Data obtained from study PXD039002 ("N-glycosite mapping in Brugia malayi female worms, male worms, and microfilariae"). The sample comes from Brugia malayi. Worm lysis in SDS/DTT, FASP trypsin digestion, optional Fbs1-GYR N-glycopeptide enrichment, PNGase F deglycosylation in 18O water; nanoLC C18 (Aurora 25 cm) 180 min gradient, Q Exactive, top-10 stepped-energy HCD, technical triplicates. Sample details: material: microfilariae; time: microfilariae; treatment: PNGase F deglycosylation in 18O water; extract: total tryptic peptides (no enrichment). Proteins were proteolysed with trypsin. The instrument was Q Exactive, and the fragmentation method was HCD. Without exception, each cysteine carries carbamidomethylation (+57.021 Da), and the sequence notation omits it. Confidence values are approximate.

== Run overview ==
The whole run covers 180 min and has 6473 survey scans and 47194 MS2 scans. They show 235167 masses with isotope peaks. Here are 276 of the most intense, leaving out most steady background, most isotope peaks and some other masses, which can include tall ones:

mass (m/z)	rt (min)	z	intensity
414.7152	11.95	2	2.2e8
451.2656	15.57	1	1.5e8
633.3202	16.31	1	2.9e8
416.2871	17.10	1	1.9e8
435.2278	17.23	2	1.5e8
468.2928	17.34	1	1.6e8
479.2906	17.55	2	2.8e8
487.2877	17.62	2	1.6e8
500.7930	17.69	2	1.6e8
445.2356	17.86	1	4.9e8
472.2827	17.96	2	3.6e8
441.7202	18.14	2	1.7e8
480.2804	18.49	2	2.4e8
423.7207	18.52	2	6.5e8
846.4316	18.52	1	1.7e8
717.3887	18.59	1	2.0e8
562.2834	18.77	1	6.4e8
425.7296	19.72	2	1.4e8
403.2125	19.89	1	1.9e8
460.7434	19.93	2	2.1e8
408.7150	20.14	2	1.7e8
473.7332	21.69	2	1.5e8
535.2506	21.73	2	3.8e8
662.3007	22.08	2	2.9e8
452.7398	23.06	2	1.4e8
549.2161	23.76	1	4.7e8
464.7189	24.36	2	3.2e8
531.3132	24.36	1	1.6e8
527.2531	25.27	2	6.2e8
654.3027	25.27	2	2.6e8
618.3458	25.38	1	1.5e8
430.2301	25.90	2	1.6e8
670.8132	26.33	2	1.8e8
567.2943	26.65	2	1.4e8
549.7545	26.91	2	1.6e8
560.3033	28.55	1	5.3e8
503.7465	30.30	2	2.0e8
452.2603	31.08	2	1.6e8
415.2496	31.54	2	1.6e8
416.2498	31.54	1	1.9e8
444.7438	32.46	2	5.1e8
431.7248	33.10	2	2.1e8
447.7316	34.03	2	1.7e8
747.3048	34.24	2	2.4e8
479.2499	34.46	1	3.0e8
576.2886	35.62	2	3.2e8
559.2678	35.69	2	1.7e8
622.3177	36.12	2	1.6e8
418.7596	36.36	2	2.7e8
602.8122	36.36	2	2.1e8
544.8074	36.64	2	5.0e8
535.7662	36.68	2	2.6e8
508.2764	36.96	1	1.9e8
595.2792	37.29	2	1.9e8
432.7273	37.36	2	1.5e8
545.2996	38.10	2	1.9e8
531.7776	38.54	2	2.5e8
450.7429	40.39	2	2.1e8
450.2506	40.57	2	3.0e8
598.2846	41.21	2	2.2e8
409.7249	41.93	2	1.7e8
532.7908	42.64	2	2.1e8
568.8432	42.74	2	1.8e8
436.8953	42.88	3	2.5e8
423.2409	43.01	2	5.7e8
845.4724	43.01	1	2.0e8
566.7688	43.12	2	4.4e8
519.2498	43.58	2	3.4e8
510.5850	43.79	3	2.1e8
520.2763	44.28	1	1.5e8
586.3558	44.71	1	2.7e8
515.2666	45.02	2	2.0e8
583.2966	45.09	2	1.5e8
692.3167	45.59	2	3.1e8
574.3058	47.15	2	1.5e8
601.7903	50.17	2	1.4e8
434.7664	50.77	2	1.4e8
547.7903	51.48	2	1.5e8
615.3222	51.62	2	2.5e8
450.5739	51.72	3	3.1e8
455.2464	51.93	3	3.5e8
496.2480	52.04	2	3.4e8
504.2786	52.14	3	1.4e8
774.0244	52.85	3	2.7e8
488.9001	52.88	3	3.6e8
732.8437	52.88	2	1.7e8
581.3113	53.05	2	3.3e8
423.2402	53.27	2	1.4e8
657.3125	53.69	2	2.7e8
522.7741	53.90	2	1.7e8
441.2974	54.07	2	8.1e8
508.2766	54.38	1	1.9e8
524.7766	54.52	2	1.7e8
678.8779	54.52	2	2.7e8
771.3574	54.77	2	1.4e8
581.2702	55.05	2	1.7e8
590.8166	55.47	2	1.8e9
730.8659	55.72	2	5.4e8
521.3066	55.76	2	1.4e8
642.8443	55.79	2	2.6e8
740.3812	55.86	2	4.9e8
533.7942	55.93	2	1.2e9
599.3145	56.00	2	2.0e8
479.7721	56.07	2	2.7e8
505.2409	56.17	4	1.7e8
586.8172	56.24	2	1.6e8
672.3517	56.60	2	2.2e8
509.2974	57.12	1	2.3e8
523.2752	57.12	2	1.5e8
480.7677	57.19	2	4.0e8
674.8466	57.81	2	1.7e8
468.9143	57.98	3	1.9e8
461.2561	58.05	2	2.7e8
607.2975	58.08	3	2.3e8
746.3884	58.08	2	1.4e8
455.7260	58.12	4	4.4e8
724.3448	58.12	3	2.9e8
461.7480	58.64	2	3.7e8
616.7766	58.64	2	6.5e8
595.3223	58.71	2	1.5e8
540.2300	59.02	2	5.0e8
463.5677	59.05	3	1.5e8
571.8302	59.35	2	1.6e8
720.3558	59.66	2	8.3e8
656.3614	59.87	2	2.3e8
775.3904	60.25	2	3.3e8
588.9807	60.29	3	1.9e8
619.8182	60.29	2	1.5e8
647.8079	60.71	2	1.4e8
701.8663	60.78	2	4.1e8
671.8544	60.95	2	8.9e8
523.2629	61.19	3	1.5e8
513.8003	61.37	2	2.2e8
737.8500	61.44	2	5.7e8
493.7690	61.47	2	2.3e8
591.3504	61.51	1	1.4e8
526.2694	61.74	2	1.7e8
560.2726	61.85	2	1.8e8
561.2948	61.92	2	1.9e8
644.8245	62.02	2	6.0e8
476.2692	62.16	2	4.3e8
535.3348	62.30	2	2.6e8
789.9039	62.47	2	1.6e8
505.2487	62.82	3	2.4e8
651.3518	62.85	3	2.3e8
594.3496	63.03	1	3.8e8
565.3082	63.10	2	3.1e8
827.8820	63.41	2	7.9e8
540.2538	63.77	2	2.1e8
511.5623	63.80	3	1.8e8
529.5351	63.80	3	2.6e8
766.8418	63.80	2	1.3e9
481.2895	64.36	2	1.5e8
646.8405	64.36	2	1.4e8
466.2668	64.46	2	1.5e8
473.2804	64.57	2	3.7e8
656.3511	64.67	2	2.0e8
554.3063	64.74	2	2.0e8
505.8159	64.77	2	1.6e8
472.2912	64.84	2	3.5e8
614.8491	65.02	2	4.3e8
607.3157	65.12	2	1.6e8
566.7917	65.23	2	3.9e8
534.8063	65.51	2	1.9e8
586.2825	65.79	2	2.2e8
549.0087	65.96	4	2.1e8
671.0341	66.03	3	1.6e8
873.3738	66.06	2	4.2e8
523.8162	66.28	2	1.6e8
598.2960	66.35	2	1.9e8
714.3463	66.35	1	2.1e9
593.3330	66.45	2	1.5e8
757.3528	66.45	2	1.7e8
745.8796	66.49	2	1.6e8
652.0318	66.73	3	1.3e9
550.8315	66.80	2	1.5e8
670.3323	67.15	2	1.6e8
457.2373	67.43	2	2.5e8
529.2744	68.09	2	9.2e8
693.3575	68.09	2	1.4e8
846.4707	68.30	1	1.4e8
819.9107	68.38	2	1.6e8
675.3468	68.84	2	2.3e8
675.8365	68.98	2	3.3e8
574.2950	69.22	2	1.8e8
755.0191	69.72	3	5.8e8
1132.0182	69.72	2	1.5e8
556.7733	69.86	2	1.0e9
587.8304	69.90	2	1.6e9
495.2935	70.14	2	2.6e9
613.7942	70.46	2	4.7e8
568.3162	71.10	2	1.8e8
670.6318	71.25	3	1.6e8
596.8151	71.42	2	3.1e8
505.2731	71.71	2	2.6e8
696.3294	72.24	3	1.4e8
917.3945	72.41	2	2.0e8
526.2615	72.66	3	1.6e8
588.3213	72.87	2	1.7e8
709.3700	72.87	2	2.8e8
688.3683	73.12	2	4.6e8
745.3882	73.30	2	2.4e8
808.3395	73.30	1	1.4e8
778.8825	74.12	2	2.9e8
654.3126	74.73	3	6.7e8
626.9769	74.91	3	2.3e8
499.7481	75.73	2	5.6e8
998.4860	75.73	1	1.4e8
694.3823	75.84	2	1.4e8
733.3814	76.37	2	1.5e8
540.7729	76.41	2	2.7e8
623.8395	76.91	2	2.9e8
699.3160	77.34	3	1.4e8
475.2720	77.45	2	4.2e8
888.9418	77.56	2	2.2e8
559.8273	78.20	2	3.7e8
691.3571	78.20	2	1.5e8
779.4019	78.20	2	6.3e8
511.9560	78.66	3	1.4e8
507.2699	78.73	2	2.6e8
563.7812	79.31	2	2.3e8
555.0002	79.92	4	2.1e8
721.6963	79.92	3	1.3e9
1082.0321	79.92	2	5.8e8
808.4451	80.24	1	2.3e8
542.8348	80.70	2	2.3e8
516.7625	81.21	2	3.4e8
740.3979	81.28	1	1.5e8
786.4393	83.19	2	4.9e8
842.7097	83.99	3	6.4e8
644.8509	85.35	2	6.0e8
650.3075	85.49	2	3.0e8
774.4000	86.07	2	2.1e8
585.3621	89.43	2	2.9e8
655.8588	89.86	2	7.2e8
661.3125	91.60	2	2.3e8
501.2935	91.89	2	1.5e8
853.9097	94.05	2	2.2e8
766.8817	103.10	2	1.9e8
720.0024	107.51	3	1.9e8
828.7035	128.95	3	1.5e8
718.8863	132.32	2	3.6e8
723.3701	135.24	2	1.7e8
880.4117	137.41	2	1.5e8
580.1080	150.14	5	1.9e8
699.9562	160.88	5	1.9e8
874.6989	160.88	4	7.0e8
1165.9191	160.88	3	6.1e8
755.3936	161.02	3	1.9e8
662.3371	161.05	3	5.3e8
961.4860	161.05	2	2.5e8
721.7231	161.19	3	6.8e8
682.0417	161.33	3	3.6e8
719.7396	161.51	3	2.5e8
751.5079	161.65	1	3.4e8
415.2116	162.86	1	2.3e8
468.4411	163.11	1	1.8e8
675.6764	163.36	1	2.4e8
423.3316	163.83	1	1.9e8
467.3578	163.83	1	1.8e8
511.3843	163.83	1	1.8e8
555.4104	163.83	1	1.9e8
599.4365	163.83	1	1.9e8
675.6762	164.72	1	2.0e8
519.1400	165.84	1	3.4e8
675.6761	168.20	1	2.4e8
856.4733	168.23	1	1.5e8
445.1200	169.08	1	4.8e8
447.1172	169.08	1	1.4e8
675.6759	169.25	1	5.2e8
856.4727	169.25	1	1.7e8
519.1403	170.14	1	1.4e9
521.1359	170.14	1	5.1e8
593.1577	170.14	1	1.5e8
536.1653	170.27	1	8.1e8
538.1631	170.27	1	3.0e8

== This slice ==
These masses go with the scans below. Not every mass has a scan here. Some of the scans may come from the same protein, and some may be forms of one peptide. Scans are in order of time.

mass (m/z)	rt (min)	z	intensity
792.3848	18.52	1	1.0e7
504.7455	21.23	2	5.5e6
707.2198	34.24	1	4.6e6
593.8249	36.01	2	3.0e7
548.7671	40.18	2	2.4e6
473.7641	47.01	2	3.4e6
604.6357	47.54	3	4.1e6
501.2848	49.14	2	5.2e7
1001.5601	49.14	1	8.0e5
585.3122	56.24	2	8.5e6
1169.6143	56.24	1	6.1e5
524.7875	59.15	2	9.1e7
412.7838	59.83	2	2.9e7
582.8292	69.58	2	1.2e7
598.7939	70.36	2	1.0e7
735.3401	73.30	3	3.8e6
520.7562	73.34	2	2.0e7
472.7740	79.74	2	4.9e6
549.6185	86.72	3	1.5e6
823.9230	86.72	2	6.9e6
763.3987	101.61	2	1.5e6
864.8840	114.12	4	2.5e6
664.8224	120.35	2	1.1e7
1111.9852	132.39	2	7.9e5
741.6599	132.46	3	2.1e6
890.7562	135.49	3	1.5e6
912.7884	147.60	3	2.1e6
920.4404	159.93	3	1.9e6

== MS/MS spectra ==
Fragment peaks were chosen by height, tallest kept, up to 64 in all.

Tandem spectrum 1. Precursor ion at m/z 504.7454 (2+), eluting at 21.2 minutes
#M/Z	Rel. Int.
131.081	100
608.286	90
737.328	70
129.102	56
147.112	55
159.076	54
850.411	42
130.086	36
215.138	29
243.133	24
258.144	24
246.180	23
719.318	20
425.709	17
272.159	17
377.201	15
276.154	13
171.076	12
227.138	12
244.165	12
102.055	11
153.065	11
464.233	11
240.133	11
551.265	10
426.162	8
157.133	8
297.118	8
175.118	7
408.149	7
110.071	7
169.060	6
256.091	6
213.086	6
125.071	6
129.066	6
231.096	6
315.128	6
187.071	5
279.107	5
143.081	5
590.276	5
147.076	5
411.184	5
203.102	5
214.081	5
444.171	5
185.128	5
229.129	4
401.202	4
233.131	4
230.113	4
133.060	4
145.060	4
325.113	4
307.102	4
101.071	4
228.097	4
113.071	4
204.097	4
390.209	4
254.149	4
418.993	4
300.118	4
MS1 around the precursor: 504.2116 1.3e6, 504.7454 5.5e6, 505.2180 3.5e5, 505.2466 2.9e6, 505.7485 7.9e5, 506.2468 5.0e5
Potential peptides: {"SALEGSSTEK": "99%"}
Fragment annotation: 102.055 -> immonium E, 129.102 -> y1-18, 130.086 -> y1-17, 131.081 -> a2, 145.060 -> internal GS, 147.112 -> y1, 157.133 -> internal AL-28, 159.076 -> b2, 169.060 -> internal EG-18, 185.128 -> internal AL, 187.071 -> internal EG, 203.102 -> internal TE-28, 213.086 -> internal TE-18, 215.138 -> internal LE-28, 231.096 -> internal TE, 243.133 -> internal LE, 244.165 -> a3, 254.149 -> b3-18, 258.144 -> y2-18, 272.159 -> b3, 276.154 -> y2, 377.201 -> y3, 401.202 -> b4, 425.709 -> y8(2+), 464.233 -> y4, 551.265 -> y5, 590.276 -> y6-18, 608.286 -> y6, 719.318 -> y7-18, 737.328 -> y7, 850.411 -> y8

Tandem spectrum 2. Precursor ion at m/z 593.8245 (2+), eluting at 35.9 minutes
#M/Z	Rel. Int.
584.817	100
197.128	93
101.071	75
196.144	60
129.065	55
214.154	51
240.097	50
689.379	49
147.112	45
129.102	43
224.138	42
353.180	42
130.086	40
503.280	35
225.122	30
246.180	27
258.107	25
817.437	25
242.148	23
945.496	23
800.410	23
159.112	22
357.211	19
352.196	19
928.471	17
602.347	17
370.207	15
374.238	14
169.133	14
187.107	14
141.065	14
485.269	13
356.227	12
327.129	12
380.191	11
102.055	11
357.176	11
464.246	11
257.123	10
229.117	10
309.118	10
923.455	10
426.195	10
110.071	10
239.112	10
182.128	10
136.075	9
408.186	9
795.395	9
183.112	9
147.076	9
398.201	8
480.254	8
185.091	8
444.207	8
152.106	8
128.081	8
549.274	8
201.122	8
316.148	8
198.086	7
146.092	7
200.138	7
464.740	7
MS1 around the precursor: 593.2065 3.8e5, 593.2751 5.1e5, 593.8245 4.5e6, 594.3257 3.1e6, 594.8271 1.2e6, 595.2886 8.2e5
Potential peptides: {"QLQQSVEQVK": "99%"}
Fragment annotation: 101.071 -> a1, 102.055 -> immonium E, 129.102 -> y1-18, 130.086 -> y1-17, 147.112 -> y1, 159.112 -> internal SV-28, 187.107 -> internal SV, 201.122 -> internal VE-28, 214.154 -> a2, 224.138 -> b2-18, 225.122 -> b2-17, 229.117 -> internal VE, 240.097 -> internal EQ-18, 242.148 -> b2, 246.180 -> y2, 257.123 -> internal QQ, 258.107 -> internal EQ, 316.148 -> internal SVE, 352.196 -> b3-18, 353.180 -> b3-17, 356.227 -> y3-18, 357.176 -> internal VEQ, 357.211 -> y3-17, 370.207 -> b3, 374.238 -> y3, 444.207 -> internal QSVE, 464.246 -> y8-18(2+), 464.740 -> y8-17(2+), 480.254 -> b4-18, 485.269 -> y4-18, 503.280 -> y4, 584.817 -> p-18(2+), 602.347 -> y5, 689.379 -> y6, 795.395 -> b7-18, 800.410 -> y7-17, 817.437 -> y7, 923.455 -> b8-18, 928.471 -> y8-17, 945.496 -> y8

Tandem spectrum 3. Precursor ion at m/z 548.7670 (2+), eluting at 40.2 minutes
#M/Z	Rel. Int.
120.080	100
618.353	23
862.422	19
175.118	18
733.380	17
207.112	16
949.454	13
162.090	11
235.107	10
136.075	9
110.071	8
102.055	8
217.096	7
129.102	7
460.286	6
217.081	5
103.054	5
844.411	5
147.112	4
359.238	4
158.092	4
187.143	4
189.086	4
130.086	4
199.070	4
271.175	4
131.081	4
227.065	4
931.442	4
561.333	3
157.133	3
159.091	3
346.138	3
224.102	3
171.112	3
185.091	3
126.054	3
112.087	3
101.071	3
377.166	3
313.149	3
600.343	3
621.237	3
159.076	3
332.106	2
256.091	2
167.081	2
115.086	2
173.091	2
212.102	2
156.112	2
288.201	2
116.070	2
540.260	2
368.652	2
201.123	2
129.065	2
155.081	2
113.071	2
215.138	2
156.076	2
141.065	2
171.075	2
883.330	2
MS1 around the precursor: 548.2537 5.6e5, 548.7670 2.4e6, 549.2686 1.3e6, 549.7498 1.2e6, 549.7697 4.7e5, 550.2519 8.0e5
Potential peptides: {"FSEDGTTAIR": "99%"}
Fragment annotation: 102.055 -> immonium E, 112.087 -> immonium R-17, 120.080 -> immonium F, 131.081 -> internal GT-28, 141.065 -> internal GT-18, 155.081 -> internal TA-18, 158.092 -> y1-17, 159.076 -> internal GT, 173.091 -> internal TA, 175.118 -> y1, 189.086 -> internal SE-28, 199.070 -> internal SE-18, 207.112 -> a2, 217.081 -> internal SE, 217.096 -> b2-18, 235.107 -> b2, 271.175 -> y2-17, 288.201 -> y2, 332.106 -> internal SED, 346.138 -> b3-18, 359.238 -> y3, 460.286 -> y4, 561.333 -> y5, 600.343 -> y6-18, 618.353 -> y6, 733.380 -> y7, 844.411 -> y8-18, 862.422 -> y8, 931.442 -> y9-18, 949.454 -> y9

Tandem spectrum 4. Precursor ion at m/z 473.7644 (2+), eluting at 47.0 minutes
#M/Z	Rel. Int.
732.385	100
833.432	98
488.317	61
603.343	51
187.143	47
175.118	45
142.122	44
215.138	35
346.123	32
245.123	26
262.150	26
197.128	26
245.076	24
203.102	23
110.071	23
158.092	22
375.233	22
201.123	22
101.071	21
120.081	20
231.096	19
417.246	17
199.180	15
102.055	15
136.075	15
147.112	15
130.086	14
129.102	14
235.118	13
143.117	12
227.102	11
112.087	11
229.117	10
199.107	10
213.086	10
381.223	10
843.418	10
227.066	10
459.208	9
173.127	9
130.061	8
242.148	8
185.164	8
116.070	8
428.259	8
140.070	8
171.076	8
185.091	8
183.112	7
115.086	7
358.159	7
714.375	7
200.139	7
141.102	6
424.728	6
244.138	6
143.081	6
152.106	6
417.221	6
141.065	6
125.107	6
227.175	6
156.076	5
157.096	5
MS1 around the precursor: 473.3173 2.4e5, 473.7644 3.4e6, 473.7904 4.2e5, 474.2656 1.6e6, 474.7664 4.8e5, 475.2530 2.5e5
Potential peptides: {"ITEDLISR": "95%"}
Fragment annotation: 102.055 -> immonium E, 112.087 -> immonium R-17, 158.092 -> y1-17, 173.127 -> internal IS-28, 175.118 -> y1, 183.112 -> internal IS-18, 187.143 -> a2, 197.128 -> b2-18, 199.180 -> internal LI-28, 201.123 -> internal IS, 203.102 -> internal TE-28, 213.086 -> internal TE-18, 215.138 -> b2, 227.066 -> internal ED-18, 227.175 -> internal LI, 229.117 -> internal DL, 231.096 -> internal TE, 244.138 -> y2-18, 245.076 -> internal ED, 245.123 -> y2-17, 262.150 -> y2, 346.123 -> internal TED, 358.159 -> internal EDL, 375.233 -> y3, 417.221 -> y7(2+), 459.208 -> b4, 488.317 -> y4, 603.343 -> y5, 714.375 -> y6-18, 732.385 -> y6, 833.432 -> y7

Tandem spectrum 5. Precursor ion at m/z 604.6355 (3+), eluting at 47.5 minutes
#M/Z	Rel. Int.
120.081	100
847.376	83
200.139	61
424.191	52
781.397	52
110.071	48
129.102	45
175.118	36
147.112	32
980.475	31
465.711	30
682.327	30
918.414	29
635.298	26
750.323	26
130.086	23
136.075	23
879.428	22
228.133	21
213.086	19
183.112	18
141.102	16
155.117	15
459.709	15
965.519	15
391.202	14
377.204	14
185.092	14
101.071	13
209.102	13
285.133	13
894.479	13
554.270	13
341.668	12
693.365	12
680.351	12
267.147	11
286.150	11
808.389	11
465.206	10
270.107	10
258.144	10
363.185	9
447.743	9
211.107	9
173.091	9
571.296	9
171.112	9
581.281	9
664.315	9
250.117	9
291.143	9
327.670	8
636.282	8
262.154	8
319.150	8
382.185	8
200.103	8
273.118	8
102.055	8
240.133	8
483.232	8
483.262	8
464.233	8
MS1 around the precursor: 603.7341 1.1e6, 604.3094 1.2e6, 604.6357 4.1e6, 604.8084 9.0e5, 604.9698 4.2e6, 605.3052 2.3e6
Potential peptides: {"TPFHAQVIAPDGNTSEK": "99%"}
Fragment annotation: 101.071 -> immonium Q, 102.055 -> immonium E, 110.071 -> immonium H, 120.081 -> immonium F, 129.102 -> y1-18, 130.086 -> y1-17, 147.112 -> y1, 171.112 -> a2, 173.091 -> y3-18(2+), 185.092 -> internal PD-28, 200.103 -> internal AQ, 200.139 -> internal QV-28, 209.102 -> internal HA, 213.086 -> internal PD, 228.133 -> internal QV, 258.144 -> y2-18, 270.107 -> internal PDG, 273.118 -> internal GNT, 285.133 -> internal FH, 341.668 -> b6(2+), 363.185 -> y3, 382.185 -> internal PFH, 391.202 -> b7(2+), 424.191 -> y8(2+), 447.743 -> b8(2+), 459.709 -> y9(2+), 464.233 -> y4, 483.232 -> b4, 483.262 -> b9(2+), 554.270 -> b5, 581.281 -> internal PFHAQ, 635.298 -> y6, 664.315 -> b6-18, 680.351 -> internal PFHAQV, 682.327 -> b6, 750.323 -> y7, 781.397 -> b7, 847.376 -> y8, 894.479 -> b8, 918.414 -> y9, 965.519 -> b9

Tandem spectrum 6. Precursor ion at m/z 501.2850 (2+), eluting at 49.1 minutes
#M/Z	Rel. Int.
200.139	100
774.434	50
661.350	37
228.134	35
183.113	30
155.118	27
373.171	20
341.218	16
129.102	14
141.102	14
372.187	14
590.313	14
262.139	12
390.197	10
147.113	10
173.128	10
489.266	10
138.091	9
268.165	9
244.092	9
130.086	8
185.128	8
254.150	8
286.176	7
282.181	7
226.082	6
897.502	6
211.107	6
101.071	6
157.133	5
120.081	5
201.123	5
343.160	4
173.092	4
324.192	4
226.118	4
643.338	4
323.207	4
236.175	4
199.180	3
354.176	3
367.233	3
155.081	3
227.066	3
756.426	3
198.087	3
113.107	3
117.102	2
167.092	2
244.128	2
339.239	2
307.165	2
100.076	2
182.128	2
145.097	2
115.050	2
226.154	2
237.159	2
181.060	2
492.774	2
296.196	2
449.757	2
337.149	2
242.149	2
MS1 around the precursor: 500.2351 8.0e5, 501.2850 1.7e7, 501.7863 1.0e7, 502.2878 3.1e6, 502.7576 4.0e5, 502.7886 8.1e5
Potential peptides: {"NLLATVQDK": "99%"}
Fragment annotation: 101.071 -> immonium Q, 129.102 -> y1-18, 130.086 -> y1-17, 145.097 -> internal AT-28, 147.113 -> y1, 155.081 -> internal AT-18, 157.133 -> internal LA-28, 173.092 -> internal AT, 173.128 -> internal TV-28, 183.113 -> internal TV-18, 185.128 -> internal LA, 200.139 -> a2, 201.123 -> internal TV, 211.107 -> b2-17, 228.134 -> b2, 244.092 -> internal QD, 244.128 -> y2-18, 262.139 -> y2, 268.165 -> internal LAT-18, 286.176 -> internal LAT, 323.207 -> b3-18, 324.192 -> b3-17, 341.218 -> b3, 343.160 -> internal VQD, 372.187 -> y3-18, 373.171 -> y3-17, 390.197 -> y3, 489.266 -> y4, 492.774 -> p-17(2+), 590.313 -> y5, 643.338 -> y6-18, 661.350 -> y6, 756.426 -> y7-18, 774.434 -> y7

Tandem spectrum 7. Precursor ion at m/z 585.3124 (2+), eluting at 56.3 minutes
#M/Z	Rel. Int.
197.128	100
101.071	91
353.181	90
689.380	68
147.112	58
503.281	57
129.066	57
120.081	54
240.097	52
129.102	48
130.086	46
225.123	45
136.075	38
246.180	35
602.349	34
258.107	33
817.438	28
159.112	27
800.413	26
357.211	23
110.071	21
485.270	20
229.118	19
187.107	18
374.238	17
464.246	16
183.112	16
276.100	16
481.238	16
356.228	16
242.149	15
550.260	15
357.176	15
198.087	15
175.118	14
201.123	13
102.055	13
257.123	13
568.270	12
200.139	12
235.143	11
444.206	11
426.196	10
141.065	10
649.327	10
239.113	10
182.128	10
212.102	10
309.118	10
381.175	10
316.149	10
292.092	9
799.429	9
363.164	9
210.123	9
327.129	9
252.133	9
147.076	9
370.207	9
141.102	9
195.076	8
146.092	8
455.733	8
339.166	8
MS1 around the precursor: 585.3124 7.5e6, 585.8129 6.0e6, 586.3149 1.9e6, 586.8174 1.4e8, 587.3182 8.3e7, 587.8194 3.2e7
Compared with scan 2, this peptide measures about 17.02 Da lighter. Shared peaks include scan 2's y1, y2, y3, y4, y5, y6 and y7. Moved by the same mass: that scan's b2 to 225.123, b3 to 353.181.
Potential peptides: {"[-17.0265]-QLQQSVEQVK": "99%"}
Fragment annotation: 101.071 -> immonium Q, 102.055 -> immonium E, 129.102 -> y1-18, 130.086 -> y1-17, 147.112 -> y1, 159.112 -> internal SV-28, 187.107 -> internal SV, 197.128 -> a2, 201.123 -> internal VE-28, 225.123 -> b2, 229.118 -> internal VE, 240.097 -> internal EQ-18, 242.149 -> internal LQ, 246.180 -> y2, 257.123 -> internal QQ, 258.107 -> internal EQ, 316.149 -> internal SVE, 339.166 -> internal VEQ-18, 353.181 -> b3, 356.228 -> y3-18, 357.176 -> internal VEQ, 357.211 -> y3-17, 370.207 -> internal LQQ, 374.238 -> y3, 444.206 -> internal QSVE, 464.246 -> y8-18(2+), 481.238 -> b4, 485.270 -> y4-18, 503.281 -> y4, 550.260 -> b5-18, 568.270 -> b5, 602.349 -> y5, 649.327 -> b6-18, 689.380 -> y6, 799.429 -> y7-18, 800.413 -> y7-17, 817.438 -> y7

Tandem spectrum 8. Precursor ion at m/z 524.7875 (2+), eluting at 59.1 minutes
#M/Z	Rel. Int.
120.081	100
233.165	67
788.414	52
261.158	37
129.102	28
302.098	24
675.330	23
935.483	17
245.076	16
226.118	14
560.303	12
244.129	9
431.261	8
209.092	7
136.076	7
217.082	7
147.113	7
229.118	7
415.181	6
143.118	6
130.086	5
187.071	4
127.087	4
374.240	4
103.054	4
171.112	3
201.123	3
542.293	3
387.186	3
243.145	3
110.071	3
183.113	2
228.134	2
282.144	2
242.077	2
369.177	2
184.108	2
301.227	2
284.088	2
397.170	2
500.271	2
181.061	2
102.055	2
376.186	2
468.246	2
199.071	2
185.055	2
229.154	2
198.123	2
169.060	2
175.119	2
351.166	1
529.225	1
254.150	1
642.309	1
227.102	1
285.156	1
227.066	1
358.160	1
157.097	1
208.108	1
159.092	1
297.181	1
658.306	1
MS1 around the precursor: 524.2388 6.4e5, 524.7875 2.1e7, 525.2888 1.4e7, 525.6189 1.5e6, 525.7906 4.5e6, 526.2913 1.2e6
Potential peptides: {"IFIDEGLNK": "99%"}
Fragment annotation: 102.055 -> immonium E, 120.081 -> immonium F, 129.102 -> y1-18, 130.086 -> y1-17, 143.118 -> internal GL-28, 147.113 -> y1, 169.060 -> internal EG-18, 171.112 -> internal GL, 187.071 -> internal EG, 201.123 -> internal ID-28, 217.082 -> internal DE-28, 227.066 -> internal DE-18, 228.134 -> internal LN, 229.118 -> internal ID, 233.165 -> a2, 243.145 -> b2-18, 244.129 -> y2-17, 245.076 -> internal DE, 261.158 -> b2, 284.088 -> internal DEG-18, 285.156 -> internal GLN, 302.098 -> internal DEG, 358.160 -> internal IDE, 374.240 -> b3, 376.186 -> internal FID, 415.181 -> internal IDEG, 431.261 -> y4, 468.246 -> y8(2+), 542.293 -> y5-18, 560.303 -> y5, 658.306 -> y6-17, 675.330 -> b6, 788.414 -> b7, 935.483 -> y8

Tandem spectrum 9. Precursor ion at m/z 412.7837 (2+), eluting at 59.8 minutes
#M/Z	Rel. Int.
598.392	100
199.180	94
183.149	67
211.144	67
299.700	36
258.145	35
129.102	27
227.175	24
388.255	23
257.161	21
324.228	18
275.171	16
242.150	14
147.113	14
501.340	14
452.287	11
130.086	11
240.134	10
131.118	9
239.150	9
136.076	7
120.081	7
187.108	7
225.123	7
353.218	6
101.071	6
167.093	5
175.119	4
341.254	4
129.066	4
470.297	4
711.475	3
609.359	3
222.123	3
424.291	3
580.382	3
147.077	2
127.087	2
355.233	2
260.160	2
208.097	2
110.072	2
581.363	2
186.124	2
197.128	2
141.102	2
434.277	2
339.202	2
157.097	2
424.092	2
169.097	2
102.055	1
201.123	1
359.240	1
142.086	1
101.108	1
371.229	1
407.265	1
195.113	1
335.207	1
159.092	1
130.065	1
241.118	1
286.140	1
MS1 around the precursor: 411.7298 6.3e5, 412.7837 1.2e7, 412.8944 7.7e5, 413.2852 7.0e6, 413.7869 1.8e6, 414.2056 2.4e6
Potential peptides: {"ILPLLQK": "99%"}
Fragment annotation: 101.071 -> immonium Q, 101.108 -> immonium K, 129.102 -> y1-18, 130.086 -> y1-17, 147.113 -> y1, 183.149 -> internal LP-28, 199.180 -> a2, 211.144 -> internal LP, 227.175 -> b2, 242.150 -> internal LQ, 257.161 -> y2-18, 258.145 -> y2-17, 275.171 -> y2, 299.700 -> y5(2+), 324.228 -> b3, 355.233 -> internal LLQ, 371.229 -> y3-17, 388.255 -> y3, 452.287 -> internal PLLQ, 501.340 -> y4, 581.363 -> y5-17, 598.392 -> y5, 711.475 -> y6

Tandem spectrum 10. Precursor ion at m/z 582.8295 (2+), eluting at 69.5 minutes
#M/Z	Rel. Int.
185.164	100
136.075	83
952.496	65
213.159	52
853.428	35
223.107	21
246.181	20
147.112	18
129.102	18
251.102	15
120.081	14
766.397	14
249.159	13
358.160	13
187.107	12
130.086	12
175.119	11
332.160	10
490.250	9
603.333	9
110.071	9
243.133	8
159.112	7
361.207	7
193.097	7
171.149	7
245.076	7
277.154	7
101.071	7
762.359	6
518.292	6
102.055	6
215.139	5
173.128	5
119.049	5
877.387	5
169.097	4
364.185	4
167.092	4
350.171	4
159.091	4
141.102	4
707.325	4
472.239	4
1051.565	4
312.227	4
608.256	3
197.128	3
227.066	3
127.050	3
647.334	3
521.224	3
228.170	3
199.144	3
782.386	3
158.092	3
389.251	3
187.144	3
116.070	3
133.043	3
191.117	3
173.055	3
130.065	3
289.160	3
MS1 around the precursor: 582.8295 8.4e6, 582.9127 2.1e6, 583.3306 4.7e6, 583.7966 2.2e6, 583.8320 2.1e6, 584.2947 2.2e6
Potential peptides: {"LVVSYIEDVK": "99%"}
Fragment annotation: 102.055 -> immonium E, 129.102 -> y1-18, 130.086 -> y1-17, 136.075 -> immonium Y, 147.112 -> y1, 159.112 -> internal VS-28, 169.097 -> internal VS-18, 171.149 -> internal VV-28, 185.164 -> a2, 187.107 -> internal VS, 199.144 -> internal VV, 213.159 -> b2, 215.139 -> internal IE-28, 223.107 -> internal SY-28, 227.066 -> internal ED-18, 228.170 -> y2-18, 243.133 -> internal IE, 245.076 -> internal ED, 246.181 -> y2, 249.159 -> internal YI-28, 251.102 -> internal SY, 277.154 -> internal YI, 312.227 -> b3, 332.160 -> internal VSY-18, 350.171 -> internal VSY, 358.160 -> internal IED, 361.207 -> y3, 364.185 -> internal SYI, 472.239 -> y4-18, 490.250 -> y4, 521.224 -> internal YIED, 603.333 -> y5, 766.397 -> y6, 853.428 -> y7, 952.496 -> y8, 1051.565 -> y9

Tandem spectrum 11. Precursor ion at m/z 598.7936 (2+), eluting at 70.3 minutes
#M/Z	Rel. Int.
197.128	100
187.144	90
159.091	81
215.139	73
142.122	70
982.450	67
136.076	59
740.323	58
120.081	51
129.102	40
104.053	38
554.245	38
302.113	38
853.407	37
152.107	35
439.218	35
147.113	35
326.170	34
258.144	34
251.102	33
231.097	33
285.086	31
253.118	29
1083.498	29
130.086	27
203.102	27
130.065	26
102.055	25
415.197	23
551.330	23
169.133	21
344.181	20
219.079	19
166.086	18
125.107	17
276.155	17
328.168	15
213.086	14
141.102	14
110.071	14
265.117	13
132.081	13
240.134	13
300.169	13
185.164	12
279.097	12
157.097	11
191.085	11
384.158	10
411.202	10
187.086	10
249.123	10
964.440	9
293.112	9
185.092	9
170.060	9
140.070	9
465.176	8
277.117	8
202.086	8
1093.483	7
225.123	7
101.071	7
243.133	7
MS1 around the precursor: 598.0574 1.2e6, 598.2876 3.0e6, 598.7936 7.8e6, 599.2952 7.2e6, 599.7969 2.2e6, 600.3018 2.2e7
Potential peptides: {"LTELWDYEK": "99%"}
Fragment annotation: 102.055 -> immonium E, 129.102 -> y1-18, 130.086 -> y1-17, 136.076 -> immonium Y, 147.113 -> y1, 159.091 -> immonium W, 187.144 -> a2, 197.128 -> b2-18, 203.102 -> internal TE-28, 213.086 -> internal TE-18, 215.139 -> b2, 225.123 -> internal EL-18, 231.097 -> internal TE, 243.133 -> internal EL, 251.102 -> internal DY-28, 258.144 -> y2-18, 265.117 -> internal YE-28, 276.155 -> y2, 279.097 -> internal DY, 293.112 -> internal YE, 300.169 -> internal LW, 302.113 -> internal WD, 326.170 -> b3-18, 344.181 -> b3, 415.197 -> internal LWD, 439.218 -> y3, 465.176 -> internal WDY, 554.245 -> y4, 740.323 -> y5, 853.407 -> y6, 964.440 -> y7-18, 982.450 -> y7, 1083.498 -> y8

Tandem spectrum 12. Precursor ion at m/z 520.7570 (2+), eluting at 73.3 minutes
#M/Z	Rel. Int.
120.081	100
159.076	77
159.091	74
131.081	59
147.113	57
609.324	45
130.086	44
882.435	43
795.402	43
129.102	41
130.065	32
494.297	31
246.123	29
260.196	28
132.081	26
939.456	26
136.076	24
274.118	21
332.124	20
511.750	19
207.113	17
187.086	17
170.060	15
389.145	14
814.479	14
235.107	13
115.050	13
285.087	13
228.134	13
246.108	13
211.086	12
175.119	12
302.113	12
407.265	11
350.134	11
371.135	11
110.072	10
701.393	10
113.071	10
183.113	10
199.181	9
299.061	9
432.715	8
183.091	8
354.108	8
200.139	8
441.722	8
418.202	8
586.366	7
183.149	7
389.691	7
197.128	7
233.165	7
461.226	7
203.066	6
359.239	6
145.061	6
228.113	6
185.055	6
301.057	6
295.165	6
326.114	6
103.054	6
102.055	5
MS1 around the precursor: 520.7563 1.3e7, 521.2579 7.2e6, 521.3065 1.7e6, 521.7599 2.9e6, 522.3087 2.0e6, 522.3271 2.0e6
Potential peptides: {"TGSWDSFLK": "99%"}
Fragment annotation: 120.081 -> immonium F, 129.102 -> y1-18, 130.086 -> y1-17, 131.081 -> a2, 145.061 -> internal GS, 147.113 -> y1, 159.076 -> b2, 159.091 -> immonium W, 185.055 -> internal DS-18, 203.066 -> internal DS, 207.113 -> internal SF-28, 235.107 -> internal SF, 246.108 -> b3, 246.123 -> internal SW-28, 260.196 -> y2, 274.118 -> internal SW, 302.113 -> internal WD, 332.124 -> internal DSF-18, 350.134 -> internal DSF, 371.135 -> internal SWD-18, 389.145 -> internal SWD, 389.691 -> y6-17(2+), 407.265 -> y3, 432.715 -> y7-18(2+), 441.722 -> y7(2+), 461.226 -> y8-18(2+), 494.297 -> y4, 511.750 -> p-18(2+), 609.324 -> y5, 795.402 -> y6, 882.435 -> y7, 939.456 -> y8

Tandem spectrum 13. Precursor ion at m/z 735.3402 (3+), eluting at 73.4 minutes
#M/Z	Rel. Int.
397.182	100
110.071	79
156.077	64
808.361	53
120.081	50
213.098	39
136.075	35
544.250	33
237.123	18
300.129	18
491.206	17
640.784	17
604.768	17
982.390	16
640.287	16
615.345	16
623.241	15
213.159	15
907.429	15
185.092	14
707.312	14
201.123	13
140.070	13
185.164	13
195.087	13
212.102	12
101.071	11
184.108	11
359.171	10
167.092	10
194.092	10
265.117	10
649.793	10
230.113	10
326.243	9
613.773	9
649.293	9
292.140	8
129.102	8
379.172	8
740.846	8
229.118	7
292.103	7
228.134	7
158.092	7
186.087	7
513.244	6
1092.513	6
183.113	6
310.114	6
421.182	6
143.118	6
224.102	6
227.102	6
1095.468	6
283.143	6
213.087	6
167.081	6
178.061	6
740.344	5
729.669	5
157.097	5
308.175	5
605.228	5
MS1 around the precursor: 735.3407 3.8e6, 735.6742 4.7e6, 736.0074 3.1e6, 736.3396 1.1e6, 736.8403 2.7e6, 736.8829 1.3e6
Potential peptides: {"QTFPGHESDINAVTYFPSGH": "99%"}
Fragment annotation: 101.071 -> a1, 110.071 -> immonium H, 120.081 -> immonium F, 136.075 -> immonium Y, 156.077 -> y1, 157.097 -> internal PS-28, 158.092 -> internal NA-28, 167.081 -> internal PS-18, 183.113 -> internal VT-18, 185.092 -> internal PS, 186.087 -> internal NA, 195.087 -> y2-18, 201.123 -> internal VT, 212.102 -> b2-18, 213.087 -> b2-17, 213.098 -> y2, 228.134 -> internal IN, 229.118 -> internal DI, 230.113 -> b2, 237.123 -> internal TY-28, 265.117 -> internal TY, 292.140 -> internal PGH, 300.129 -> y3, 359.171 -> b3-18, 379.172 -> y4-18, 397.182 -> y4, 421.182 -> internal PGHE, 491.206 -> b9-18(2+), 513.244 -> b5-18, 544.250 -> y5, 604.768 -> b11-18(2+), 613.773 -> b11(2+), 623.241 -> internal PGHESD, 640.287 -> b12-18(2+), 640.784 -> b12-17(2+), 649.293 -> b12(2+), 649.793 -> b12(2+) 13C, 707.312 -> y6, 729.669 -> p-17(3+), 740.344 -> b14-18(2+), 740.846 -> b14-18(2+) 13C, 808.361 -> y7, 907.429 -> y8, 982.390 -> b9-17, 1092.513 -> y10, 1095.468 -> b10-17

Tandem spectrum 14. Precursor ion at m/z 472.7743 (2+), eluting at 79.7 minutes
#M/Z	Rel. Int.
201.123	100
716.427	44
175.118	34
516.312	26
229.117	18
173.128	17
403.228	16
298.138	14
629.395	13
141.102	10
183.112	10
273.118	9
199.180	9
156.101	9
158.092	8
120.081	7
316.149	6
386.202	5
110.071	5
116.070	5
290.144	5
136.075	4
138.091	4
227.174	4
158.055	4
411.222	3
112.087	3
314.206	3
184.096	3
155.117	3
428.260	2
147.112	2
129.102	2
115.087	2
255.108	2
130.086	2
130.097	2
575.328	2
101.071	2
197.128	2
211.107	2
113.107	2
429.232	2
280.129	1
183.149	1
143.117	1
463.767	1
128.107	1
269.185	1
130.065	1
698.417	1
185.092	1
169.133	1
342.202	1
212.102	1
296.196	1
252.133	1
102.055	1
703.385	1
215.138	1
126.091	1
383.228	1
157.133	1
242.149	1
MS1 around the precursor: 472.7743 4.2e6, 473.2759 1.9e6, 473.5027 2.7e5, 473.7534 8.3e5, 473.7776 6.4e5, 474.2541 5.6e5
Potential peptides: {"DLSLILDR": "99%"}
Fragment annotation: 112.087 -> immonium R-17, 158.092 -> y1-17, 175.118 -> y1, 199.180 -> internal LI-28, 201.123 -> a2, 211.107 -> b2-18, 227.174 -> internal LI, 229.117 -> b2, 273.118 -> y2-17, 290.144 -> y2, 296.196 -> internal LSL-18, 298.138 -> b3-18, 314.206 -> internal LSL, 316.149 -> b3, 342.202 -> internal ILD, 386.202 -> y3-17, 403.228 -> y3, 411.222 -> b4-18, 429.232 -> b4, 463.767 -> p-18(2+), 516.312 -> y4, 629.395 -> y5, 698.417 -> y6-18, 716.427 -> y6

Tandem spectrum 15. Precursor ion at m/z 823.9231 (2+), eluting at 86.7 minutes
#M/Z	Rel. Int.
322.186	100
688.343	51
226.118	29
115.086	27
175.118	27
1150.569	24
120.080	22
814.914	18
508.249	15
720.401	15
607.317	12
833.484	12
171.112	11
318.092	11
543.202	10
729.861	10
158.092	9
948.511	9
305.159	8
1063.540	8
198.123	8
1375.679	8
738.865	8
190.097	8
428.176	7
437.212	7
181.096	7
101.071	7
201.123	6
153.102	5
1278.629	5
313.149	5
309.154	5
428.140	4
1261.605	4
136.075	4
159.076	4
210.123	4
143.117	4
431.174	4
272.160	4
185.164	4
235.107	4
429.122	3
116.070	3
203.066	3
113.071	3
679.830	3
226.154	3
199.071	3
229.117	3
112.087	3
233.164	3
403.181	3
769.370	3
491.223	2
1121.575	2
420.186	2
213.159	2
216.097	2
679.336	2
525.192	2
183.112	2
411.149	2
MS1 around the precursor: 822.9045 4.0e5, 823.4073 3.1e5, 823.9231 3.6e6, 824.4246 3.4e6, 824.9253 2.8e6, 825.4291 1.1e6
Potential peptides: {"LGTPQSDDILVADFR": "99%"}
Fragment annotation: 101.071 -> immonium Q, 112.087 -> immonium R-17, 120.080 -> immonium F, 143.117 -> a2, 153.102 -> b2-18, 158.092 -> y1-17, 159.076 -> internal GT, 171.112 -> b2, 175.118 -> y1, 185.164 -> internal LV-28, 198.123 -> internal PQ-28, 201.123 -> internal DI-28, 203.066 -> internal SD, 213.159 -> internal LV, 216.097 -> internal QS, 226.118 -> internal PQ, 229.117 -> internal DI, 272.160 -> b3, 305.159 -> y2-17, 313.149 -> internal PQS, 318.092 -> internal SDD, 322.186 -> y2, 420.186 -> y3-17, 428.176 -> internal PQSD, 431.174 -> internal SDDI, 437.212 -> y3, 491.223 -> y4-17, 508.249 -> y4, 543.202 -> internal PQSDD, 607.317 -> y5, 679.336 -> y12-18(2+), 679.830 -> y12-17(2+), 688.343 -> y12(2+), 720.401 -> y6, 729.861 -> y13-18(2+), 738.865 -> y13(2+), 814.914 -> p-18(2+), 833.484 -> y7, 948.511 -> y8, 1063.540 -> y9, 1121.575 -> b11-18, 1150.569 -> y10, 1261.605 -> y11-17, 1278.629 -> y11, 1375.679 -> y12

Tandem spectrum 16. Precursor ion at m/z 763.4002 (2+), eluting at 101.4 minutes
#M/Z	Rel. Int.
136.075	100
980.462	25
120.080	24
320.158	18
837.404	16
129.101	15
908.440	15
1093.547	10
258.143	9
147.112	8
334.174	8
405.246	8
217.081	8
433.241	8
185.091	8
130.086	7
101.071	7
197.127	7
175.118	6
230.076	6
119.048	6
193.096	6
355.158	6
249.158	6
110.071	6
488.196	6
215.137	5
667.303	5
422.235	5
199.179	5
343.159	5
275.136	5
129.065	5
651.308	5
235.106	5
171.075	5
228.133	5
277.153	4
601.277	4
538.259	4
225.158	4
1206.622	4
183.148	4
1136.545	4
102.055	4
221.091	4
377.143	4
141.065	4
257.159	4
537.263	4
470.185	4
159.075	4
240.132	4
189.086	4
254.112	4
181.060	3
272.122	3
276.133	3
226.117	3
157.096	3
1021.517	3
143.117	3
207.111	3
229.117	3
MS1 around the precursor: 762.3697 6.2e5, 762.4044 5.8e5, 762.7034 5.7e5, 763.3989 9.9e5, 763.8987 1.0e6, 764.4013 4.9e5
Potential peptides: {"VGYLISEINDFQK": "99%"}
Fragment annotation: 101.071 -> immonium Q, 102.055 -> immonium E, 120.080 -> immonium F, 129.101 -> a2, 130.086 -> y1-17, 136.075 -> immonium Y, 147.112 -> y1, 157.096 -> b2, 189.086 -> internal SE-28, 193.096 -> internal GY-28, 217.081 -> internal SE, 221.091 -> internal GY, 228.133 -> internal IN, 230.076 -> internal ND, 249.158 -> internal YL-28, 257.159 -> y2-18, 258.143 -> y2-17, 276.133 -> internal FQ, 277.153 -> internal YL, 320.158 -> b3, 334.174 -> internal GYL, 343.159 -> internal IND, 377.143 -> internal NDF, 405.246 -> a4, 422.235 -> y3, 433.241 -> b4, 537.263 -> y4, 651.308 -> y5, 980.462 -> y8, 1093.547 -> y9, 1206.622 -> y10

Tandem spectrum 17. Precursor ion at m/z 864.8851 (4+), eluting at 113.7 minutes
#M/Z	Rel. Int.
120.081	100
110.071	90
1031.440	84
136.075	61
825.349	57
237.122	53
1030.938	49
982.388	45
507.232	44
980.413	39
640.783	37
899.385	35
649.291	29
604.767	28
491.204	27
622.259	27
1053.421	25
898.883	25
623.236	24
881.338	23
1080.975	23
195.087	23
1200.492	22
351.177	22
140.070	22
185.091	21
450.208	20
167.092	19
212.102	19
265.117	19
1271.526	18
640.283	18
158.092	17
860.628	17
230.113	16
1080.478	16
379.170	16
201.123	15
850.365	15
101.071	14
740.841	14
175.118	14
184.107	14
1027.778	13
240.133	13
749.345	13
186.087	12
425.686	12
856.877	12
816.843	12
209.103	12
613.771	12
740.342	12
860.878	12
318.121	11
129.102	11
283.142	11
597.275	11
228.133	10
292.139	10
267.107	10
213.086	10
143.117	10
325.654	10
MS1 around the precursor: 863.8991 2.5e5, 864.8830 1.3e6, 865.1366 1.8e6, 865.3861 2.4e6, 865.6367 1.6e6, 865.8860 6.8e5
Relative to scan 13, the neutral mass is about 1252.51 Da heavier. Shared peaks include scan 13's b2, b11(2+) and b12(2+).
Potential peptides: {"QTFPGHESDINAVTYFPSGHAFATGSDDATCR": "90%"}
Fragment annotation: 101.071 -> a1, 110.071 -> immonium H, 120.081 -> immonium F, 136.075 -> immonium Y, 158.092 -> y1-17, 167.092 -> internal GH-28, 175.118 -> y1, 185.091 -> internal PS, 186.087 -> internal NA, 195.087 -> internal GH, 201.123 -> internal VT, 209.103 -> internal HA, 212.102 -> b2-18, 213.086 -> b2-17, 228.133 -> internal IN, 230.113 -> b2, 237.122 -> internal TY-28, 265.117 -> internal TY, 267.107 -> internal HE, 292.139 -> internal PGH, 318.121 -> y2-17, 325.654 -> b6-18(2+), 379.170 -> internal PSGH, 450.208 -> internal PSGHA, 491.204 -> b9-18(2+), 507.232 -> y4, 597.275 -> internal PSGHAF, 604.767 -> b11-18(2+), 613.771 -> b11(2+), 622.259 -> y5, 623.236 -> internal PGHESD, 640.283 -> b12-18(2+), 640.783 -> b12-17(2+), 649.291 -> b12(2+), 740.342 -> b14-18(2+), 740.841 -> b14-17(2+), 749.345 -> b14(2+), 816.843 -> y16-17(2+), 825.349 -> y16(2+), 860.628 -> p-17(4+), 860.878 -> p-17(4+) 13C, 881.338 -> y8, 898.883 -> y17(2+), 899.385 -> y17(2+) 13C, 980.413 -> y18(2+), 982.388 -> y9, 1030.938 -> y19(2+), 1031.440 -> y19(2+) 13C, 1053.421 -> y10, 1080.478 -> y20(2+), 1080.975 -> y20(2+) 13C, 1200.492 -> y11, 1271.526 -> y12

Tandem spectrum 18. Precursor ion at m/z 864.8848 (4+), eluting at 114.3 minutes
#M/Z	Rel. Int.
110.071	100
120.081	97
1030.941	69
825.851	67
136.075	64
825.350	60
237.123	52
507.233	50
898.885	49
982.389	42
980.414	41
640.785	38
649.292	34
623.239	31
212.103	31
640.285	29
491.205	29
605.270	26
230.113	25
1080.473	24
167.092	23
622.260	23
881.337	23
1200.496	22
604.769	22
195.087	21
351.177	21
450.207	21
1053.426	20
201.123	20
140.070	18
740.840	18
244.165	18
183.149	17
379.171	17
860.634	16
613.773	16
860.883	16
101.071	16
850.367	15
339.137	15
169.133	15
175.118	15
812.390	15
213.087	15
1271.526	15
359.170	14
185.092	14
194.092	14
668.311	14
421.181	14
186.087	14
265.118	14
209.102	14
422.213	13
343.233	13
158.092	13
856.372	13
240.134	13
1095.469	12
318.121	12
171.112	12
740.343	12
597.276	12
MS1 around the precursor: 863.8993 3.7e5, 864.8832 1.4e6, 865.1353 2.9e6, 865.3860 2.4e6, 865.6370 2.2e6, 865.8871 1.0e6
Same precursor as scan 17. Recurring here: that scan's y10, y11, y12, y16(2+), y17(2+), y18(2+), y19(2+) and y20(2+).
Potential peptides: {"QTFPGHESDINAVTYFPSGHAFATGSDDATCR": "99%"}
Fragment annotation: 101.071 -> a1, 110.071 -> immonium H, 120.081 -> immonium F, 136.075 -> immonium Y, 158.092 -> y1-17, 167.092 -> internal GH-28, 171.112 -> internal AV, 175.118 -> y1, 185.092 -> internal PS, 186.087 -> internal NA, 195.087 -> internal GH, 201.123 -> internal VT, 209.102 -> internal HA, 212.103 -> b2-18, 213.087 -> b2-17, 230.113 -> b2, 237.123 -> internal TY-28, 265.118 -> internal TY, 318.121 -> y2-17, 359.170 -> b3-18, 379.171 -> internal PSGH, 421.181 -> internal PGHE, 450.207 -> internal PSGHA, 491.205 -> b9-18(2+), 507.233 -> y4, 597.276 -> internal PSGHAF, 604.769 -> b11-18(2+), 605.270 -> b11-18(2+) 13C, 613.773 -> b11(2+), 622.260 -> y5, 623.239 -> internal PGHESD, 640.285 -> b12-18(2+), 640.785 -> b12-17(2+), 649.292 -> b12(2+), 668.311 -> b6, 740.343 -> b14-18(2+), 740.840 -> b14-17(2+), 825.350 -> y16(2+), 825.851 -> y16(2+) 13C, 881.337 -> y8, 898.885 -> y17(2+), 980.414 -> y18(2+), 982.389 -> y9, 1030.941 -> y19(2+), 1053.426 -> y10, 1080.473 -> y20(2+), 1095.469 -> b10-17, 1200.496 -> y11, 1271.526 -> y12

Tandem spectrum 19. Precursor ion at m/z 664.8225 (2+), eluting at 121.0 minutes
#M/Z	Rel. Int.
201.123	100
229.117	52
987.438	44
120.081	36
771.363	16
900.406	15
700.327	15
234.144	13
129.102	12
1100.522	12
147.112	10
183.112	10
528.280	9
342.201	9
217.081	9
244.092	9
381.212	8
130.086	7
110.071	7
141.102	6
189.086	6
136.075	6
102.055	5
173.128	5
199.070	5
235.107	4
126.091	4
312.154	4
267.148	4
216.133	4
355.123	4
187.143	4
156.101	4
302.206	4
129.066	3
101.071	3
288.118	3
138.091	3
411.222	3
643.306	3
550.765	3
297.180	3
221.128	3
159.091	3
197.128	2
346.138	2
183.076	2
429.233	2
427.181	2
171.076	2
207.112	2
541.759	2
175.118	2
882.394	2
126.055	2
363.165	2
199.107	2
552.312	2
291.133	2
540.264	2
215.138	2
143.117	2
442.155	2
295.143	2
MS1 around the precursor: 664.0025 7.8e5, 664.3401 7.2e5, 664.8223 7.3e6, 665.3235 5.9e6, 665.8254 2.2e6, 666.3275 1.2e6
Potential peptides: {"DLLSEAGDFFSK": "99%"}
Fragment annotation: 101.071 -> internal AG-28, 102.055 -> immonium E, 120.081 -> immonium F, 129.066 -> internal AG, 129.102 -> y1-18, 130.086 -> y1-17, 147.112 -> y1, 189.086 -> internal SE-28, 199.070 -> internal SE-18, 201.123 -> a2, 207.112 -> internal FS-28, 216.133 -> y2-18, 217.081 -> internal SE, 229.117 -> b2, 234.144 -> y2, 235.107 -> internal FS, 244.092 -> internal AGD, 267.148 -> internal FF-28, 288.118 -> internal SEA, 295.143 -> internal FF, 342.201 -> b3, 381.212 -> y3, 411.222 -> b4-18, 429.233 -> b4, 528.280 -> y4, 540.264 -> b5-18, 541.759 -> y10-18(2+), 550.765 -> y10(2+), 643.306 -> y5, 700.327 -> y6, 771.363 -> y7, 882.394 -> y8-18, 900.406 -> y8, 987.438 -> y9, 1100.522 -> y10

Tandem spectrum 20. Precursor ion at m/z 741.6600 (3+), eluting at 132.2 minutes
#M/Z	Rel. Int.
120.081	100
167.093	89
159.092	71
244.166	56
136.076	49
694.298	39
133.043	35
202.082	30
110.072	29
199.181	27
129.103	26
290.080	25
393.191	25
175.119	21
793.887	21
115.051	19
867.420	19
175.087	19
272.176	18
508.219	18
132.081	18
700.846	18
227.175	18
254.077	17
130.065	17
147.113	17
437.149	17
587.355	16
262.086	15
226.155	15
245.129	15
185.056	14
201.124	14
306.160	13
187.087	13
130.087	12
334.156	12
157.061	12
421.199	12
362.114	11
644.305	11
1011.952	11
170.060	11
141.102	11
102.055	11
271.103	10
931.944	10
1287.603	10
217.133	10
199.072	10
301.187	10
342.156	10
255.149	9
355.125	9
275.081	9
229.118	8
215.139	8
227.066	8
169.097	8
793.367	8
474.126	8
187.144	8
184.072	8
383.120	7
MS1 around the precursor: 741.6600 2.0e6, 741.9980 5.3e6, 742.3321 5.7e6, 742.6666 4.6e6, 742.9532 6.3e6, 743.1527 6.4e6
Potential peptides: {"LLFAGYDDFNCNVWDSMR": "90%"}
Fragment annotation: 120.081 -> immonium F, 133.043 -> immonium C(cam), 136.076 -> immonium Y, 159.092 -> immonium W, 175.119 -> y1, 199.181 -> a2, 227.175 -> b2, 306.160 -> y2, 393.191 -> y3, 508.219 -> y4, 694.298 -> y5, 793.367 -> y6

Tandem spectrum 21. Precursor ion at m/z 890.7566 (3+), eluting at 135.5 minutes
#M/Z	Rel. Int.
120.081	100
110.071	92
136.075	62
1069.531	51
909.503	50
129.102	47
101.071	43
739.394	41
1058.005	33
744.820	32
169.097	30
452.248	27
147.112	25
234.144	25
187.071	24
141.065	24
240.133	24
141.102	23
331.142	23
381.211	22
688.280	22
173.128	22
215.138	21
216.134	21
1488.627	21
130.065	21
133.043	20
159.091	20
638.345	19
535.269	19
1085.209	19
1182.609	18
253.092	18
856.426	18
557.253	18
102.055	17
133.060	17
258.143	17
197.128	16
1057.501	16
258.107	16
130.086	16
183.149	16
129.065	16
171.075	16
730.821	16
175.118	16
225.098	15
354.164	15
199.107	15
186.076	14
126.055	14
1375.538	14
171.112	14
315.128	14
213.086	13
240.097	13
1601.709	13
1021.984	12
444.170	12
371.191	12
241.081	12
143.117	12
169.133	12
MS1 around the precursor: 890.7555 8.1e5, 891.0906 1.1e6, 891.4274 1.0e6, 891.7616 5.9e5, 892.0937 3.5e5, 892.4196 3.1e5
Potential peptides: {"ADQELAMYSHDNIICGITSVAFSK": "99%"}
Fragment annotation: 101.071 -> immonium Q, 102.055 -> immonium E, 110.071 -> immonium H, 120.081 -> immonium F, 129.102 -> y1-18, 130.086 -> y1-17, 133.043 -> immonium C(cam), 136.075 -> immonium Y, 143.117 -> internal GI-28, 147.112 -> y1, 171.112 -> internal GI, 187.071 -> b2, 197.128 -> internal IT-18, 215.138 -> internal IT, 216.134 -> y2-18, 225.098 -> internal SH, 234.144 -> y2, 240.097 -> internal QE-18, 240.133 -> internal SVA-18, 253.092 -> internal HD, 258.107 -> internal QE, 258.143 -> internal SVA, 315.128 -> b3, 331.142 -> internal ICG, 371.191 -> internal QEL, 381.211 -> y3, 444.170 -> b4, 452.248 -> y4, 535.269 -> y10(2+), 557.253 -> b5, 638.345 -> y6, 688.280 -> b12(2+), 739.394 -> y7, 744.820 -> b13(2+), 909.503 -> y9, 1021.984 -> y18(2+), 1057.501 -> y19(2+), 1058.005 -> y19(2+) 13C, 1069.531 -> y10, 1182.609 -> y11, 1488.627 -> b13, 1601.709 -> b14

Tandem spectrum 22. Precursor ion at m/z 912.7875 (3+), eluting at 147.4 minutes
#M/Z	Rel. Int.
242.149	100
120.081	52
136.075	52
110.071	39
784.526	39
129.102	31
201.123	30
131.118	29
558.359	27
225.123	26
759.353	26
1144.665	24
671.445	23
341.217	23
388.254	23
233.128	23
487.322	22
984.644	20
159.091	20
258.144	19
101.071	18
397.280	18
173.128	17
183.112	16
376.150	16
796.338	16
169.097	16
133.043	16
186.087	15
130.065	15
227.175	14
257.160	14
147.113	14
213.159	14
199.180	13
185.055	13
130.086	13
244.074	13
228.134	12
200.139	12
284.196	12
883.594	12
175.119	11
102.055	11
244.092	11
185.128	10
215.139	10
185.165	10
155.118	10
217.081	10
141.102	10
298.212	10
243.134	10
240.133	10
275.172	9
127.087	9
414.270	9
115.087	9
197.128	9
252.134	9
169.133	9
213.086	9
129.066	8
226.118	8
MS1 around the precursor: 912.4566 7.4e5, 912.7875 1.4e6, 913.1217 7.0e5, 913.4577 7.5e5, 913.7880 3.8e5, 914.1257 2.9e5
Potential peptides: {"IQVTDSDPYDDDNLCTVIIAVLQK at M+1": "99%"}
Fragment annotation: 101.071 -> immonium Q, 129.102 -> y1-18, 130.086 -> y1-17, 133.043 -> immonium C(cam), 136.075 -> immonium Y, 147.113 -> y1, 173.128 -> internal VT-28, 183.112 -> internal VT-18, 185.128 -> internal IA, 185.165 -> internal VI-28, 199.180 -> internal II-28, 200.139 -> internal QV-28, 201.123 -> internal VT, 213.086 -> internal DP, 213.159 -> internal VI, 217.081 -> internal TD, 225.123 -> b2-17, 227.175 -> internal II, 228.134 -> internal QV, 242.149 -> b2, 257.160 -> y2-18, 258.144 -> y2-17, 275.172 -> y2, 284.196 -> internal IAV, 298.212 -> internal IIA, 341.217 -> b3, 376.150 -> internal DPY, 388.254 -> y3, 397.280 -> internal VIIA, 487.322 -> y4, 558.359 -> y5, 671.445 -> y6, 759.353 -> b7, 784.526 -> y7, 883.594 -> y8, 984.644 -> y9, 1144.665 -> y10

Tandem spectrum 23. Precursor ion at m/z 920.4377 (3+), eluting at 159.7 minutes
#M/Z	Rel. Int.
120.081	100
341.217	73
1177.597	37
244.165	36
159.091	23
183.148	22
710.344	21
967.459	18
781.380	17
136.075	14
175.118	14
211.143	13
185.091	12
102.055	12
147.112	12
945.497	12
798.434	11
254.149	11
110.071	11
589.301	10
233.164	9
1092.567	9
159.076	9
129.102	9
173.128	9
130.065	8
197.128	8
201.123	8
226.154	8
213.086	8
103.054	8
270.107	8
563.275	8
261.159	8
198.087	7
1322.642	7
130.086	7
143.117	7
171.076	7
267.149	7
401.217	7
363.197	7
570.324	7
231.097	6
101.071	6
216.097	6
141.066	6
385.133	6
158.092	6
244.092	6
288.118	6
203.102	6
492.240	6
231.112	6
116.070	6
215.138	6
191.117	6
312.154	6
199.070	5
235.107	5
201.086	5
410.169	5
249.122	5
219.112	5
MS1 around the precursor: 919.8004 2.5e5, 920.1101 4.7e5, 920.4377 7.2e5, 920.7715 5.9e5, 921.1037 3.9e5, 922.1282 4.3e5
Potential peptides: {"GGTTSEALEDFTGGLTEFFDLTQPPK at M+1": "90%"}
Fragment annotation: 101.071 -> immonium Q, 102.055 -> immonium E, 120.081 -> immonium F, 129.102 -> y1-18, 130.086 -> y1-17, 147.112 -> y1, 198.087 -> b3-18, 216.097 -> b3, 226.154 -> y2-18, 244.165 -> y2, 270.107 -> internal SEA-18, 288.118 -> internal SEA, 341.217 -> y3, 410.169 -> internal FFD, 570.324 -> y5, 798.434 -> y7, 945.497 -> y8, 1092.567 -> y9

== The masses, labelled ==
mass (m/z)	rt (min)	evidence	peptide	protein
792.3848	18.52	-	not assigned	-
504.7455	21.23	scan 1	SALEGSSTEK	Prolyl endopeptidase (A0A0J9XPQ6)
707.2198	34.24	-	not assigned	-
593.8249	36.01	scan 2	QLQQSVEQVK	Bm7382, isoform b (A0A1I9G0R5)
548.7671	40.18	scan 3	FSEDGTTAIR	Prolyl endopeptidase (A0A0J9XPQ6)
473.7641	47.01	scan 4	ITEDLISR	bma-wars-1
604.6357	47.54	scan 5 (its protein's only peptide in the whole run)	TPFHAQVIAPDGNTSEK	Bm7564 (A0A0H5SEY1) (rests on one peptide)
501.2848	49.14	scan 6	NLLATVQDK	Bm7382, isoform b (A0A1I9G0R5)
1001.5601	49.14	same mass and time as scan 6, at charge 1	NLLATVQDK	Bm7382, isoform b (A0A1I9G0R5)
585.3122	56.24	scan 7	[-17.0265]-QLQQSVEQVK	Bm7382, isoform b (A0A1I9G0R5)
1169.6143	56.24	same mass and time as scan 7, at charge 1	[-17.0265]-QLQQSVEQVK	Bm7382, isoform b (A0A1I9G0R5)
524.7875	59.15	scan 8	IFIDEGLNK	Bm7382, isoform b (A0A1I9G0R5)
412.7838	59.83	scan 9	ILPLLQK	Bm7382, isoform b (A0A1I9G0R5)
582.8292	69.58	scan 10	LVVSYIEDVK	Prolyl endopeptidase (A0A0J9XPQ6)
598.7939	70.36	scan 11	LTELWDYEK	Prolyl endopeptidase (A0A0J9XPQ6)
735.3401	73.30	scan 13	QTFPGHESDINAVTYFPSGH	bma-gpb-1
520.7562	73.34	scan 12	TGSWDSFLK	bma-gpb-1
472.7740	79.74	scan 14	DLSLILDR	bma-wars-1
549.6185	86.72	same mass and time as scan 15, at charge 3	LGTPQSDDILVADFR	Prolyl endopeptidase (A0A0J9XPQ6)
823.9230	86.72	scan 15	LGTPQSDDILVADFR	Prolyl endopeptidase (A0A0J9XPQ6)
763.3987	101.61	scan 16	VGYLISEINDFQK	Bm7382, isoform b (A0A1I9G0R5)
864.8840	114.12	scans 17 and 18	QTFPGHESDINAVTYFPSGHAFATGSDDATCR	bma-gpb-1
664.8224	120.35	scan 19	DLLSEAGDFFSK	Bm7382, isoform b (A0A1I9G0R5)
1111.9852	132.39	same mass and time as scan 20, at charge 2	LLFAGYDDFNCNVWDSMR	bma-gpb-1
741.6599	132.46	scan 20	LLFAGYDDFNCNVWDSMR	bma-gpb-1
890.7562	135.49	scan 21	ADQELAMYSHDNIICGITSVAFSK	bma-gpb-1
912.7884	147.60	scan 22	IQVTDSDPYDDDNLCTVIIAVLQK at M+1	Bma-clp-1.1
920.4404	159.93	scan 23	GGTTSEALEDFTGGLTEFFDLTQPPK at M+1	Bma-clp-1.1

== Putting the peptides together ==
- Scans 1, 3, 10, 11 and 15: 5 peptides of Prolyl endopeptidase (Bm9037, A0A0J9XPQ6). These scans cover residues 137-145, 189-198, 264-273, 284-298 and 420-429 of its 786 residues.
- Scans 2, 6, 7, 8, 9, 16 and 19: 6 peptides of Bm7382, isoform b (Bm7382, A0A1I9G0R5). These scans cover residues 18-29, 44-62, 81-93 and 116-131 of its 158 residues.
- Scans 4 and 14: 2 peptides of Tryptophan--tRNA ligase, cytoplasmic (bma-wars-1, A0A0K0JR57). These scans cover residues 89-96 and 119-126 of its 445 residues.
- Scans 12, 13, 17, 18, 20 and 21: 5 peptides of Guanine nucleotide-binding protein subunit beta-1 (bma-gpb-1, A0A0K0J9V3). These scans cover residues 220-251, 257-280, 284-301 and 329-337 of its 340 residues.
- Scans 22 and 23: 2 peptides of Bm2028, isoform f; Bm2028, isoform g (Bma-clp-1.1, A0A4E9F8K5). These scans cover residues 572-597 and 773-796 of its 889 residues.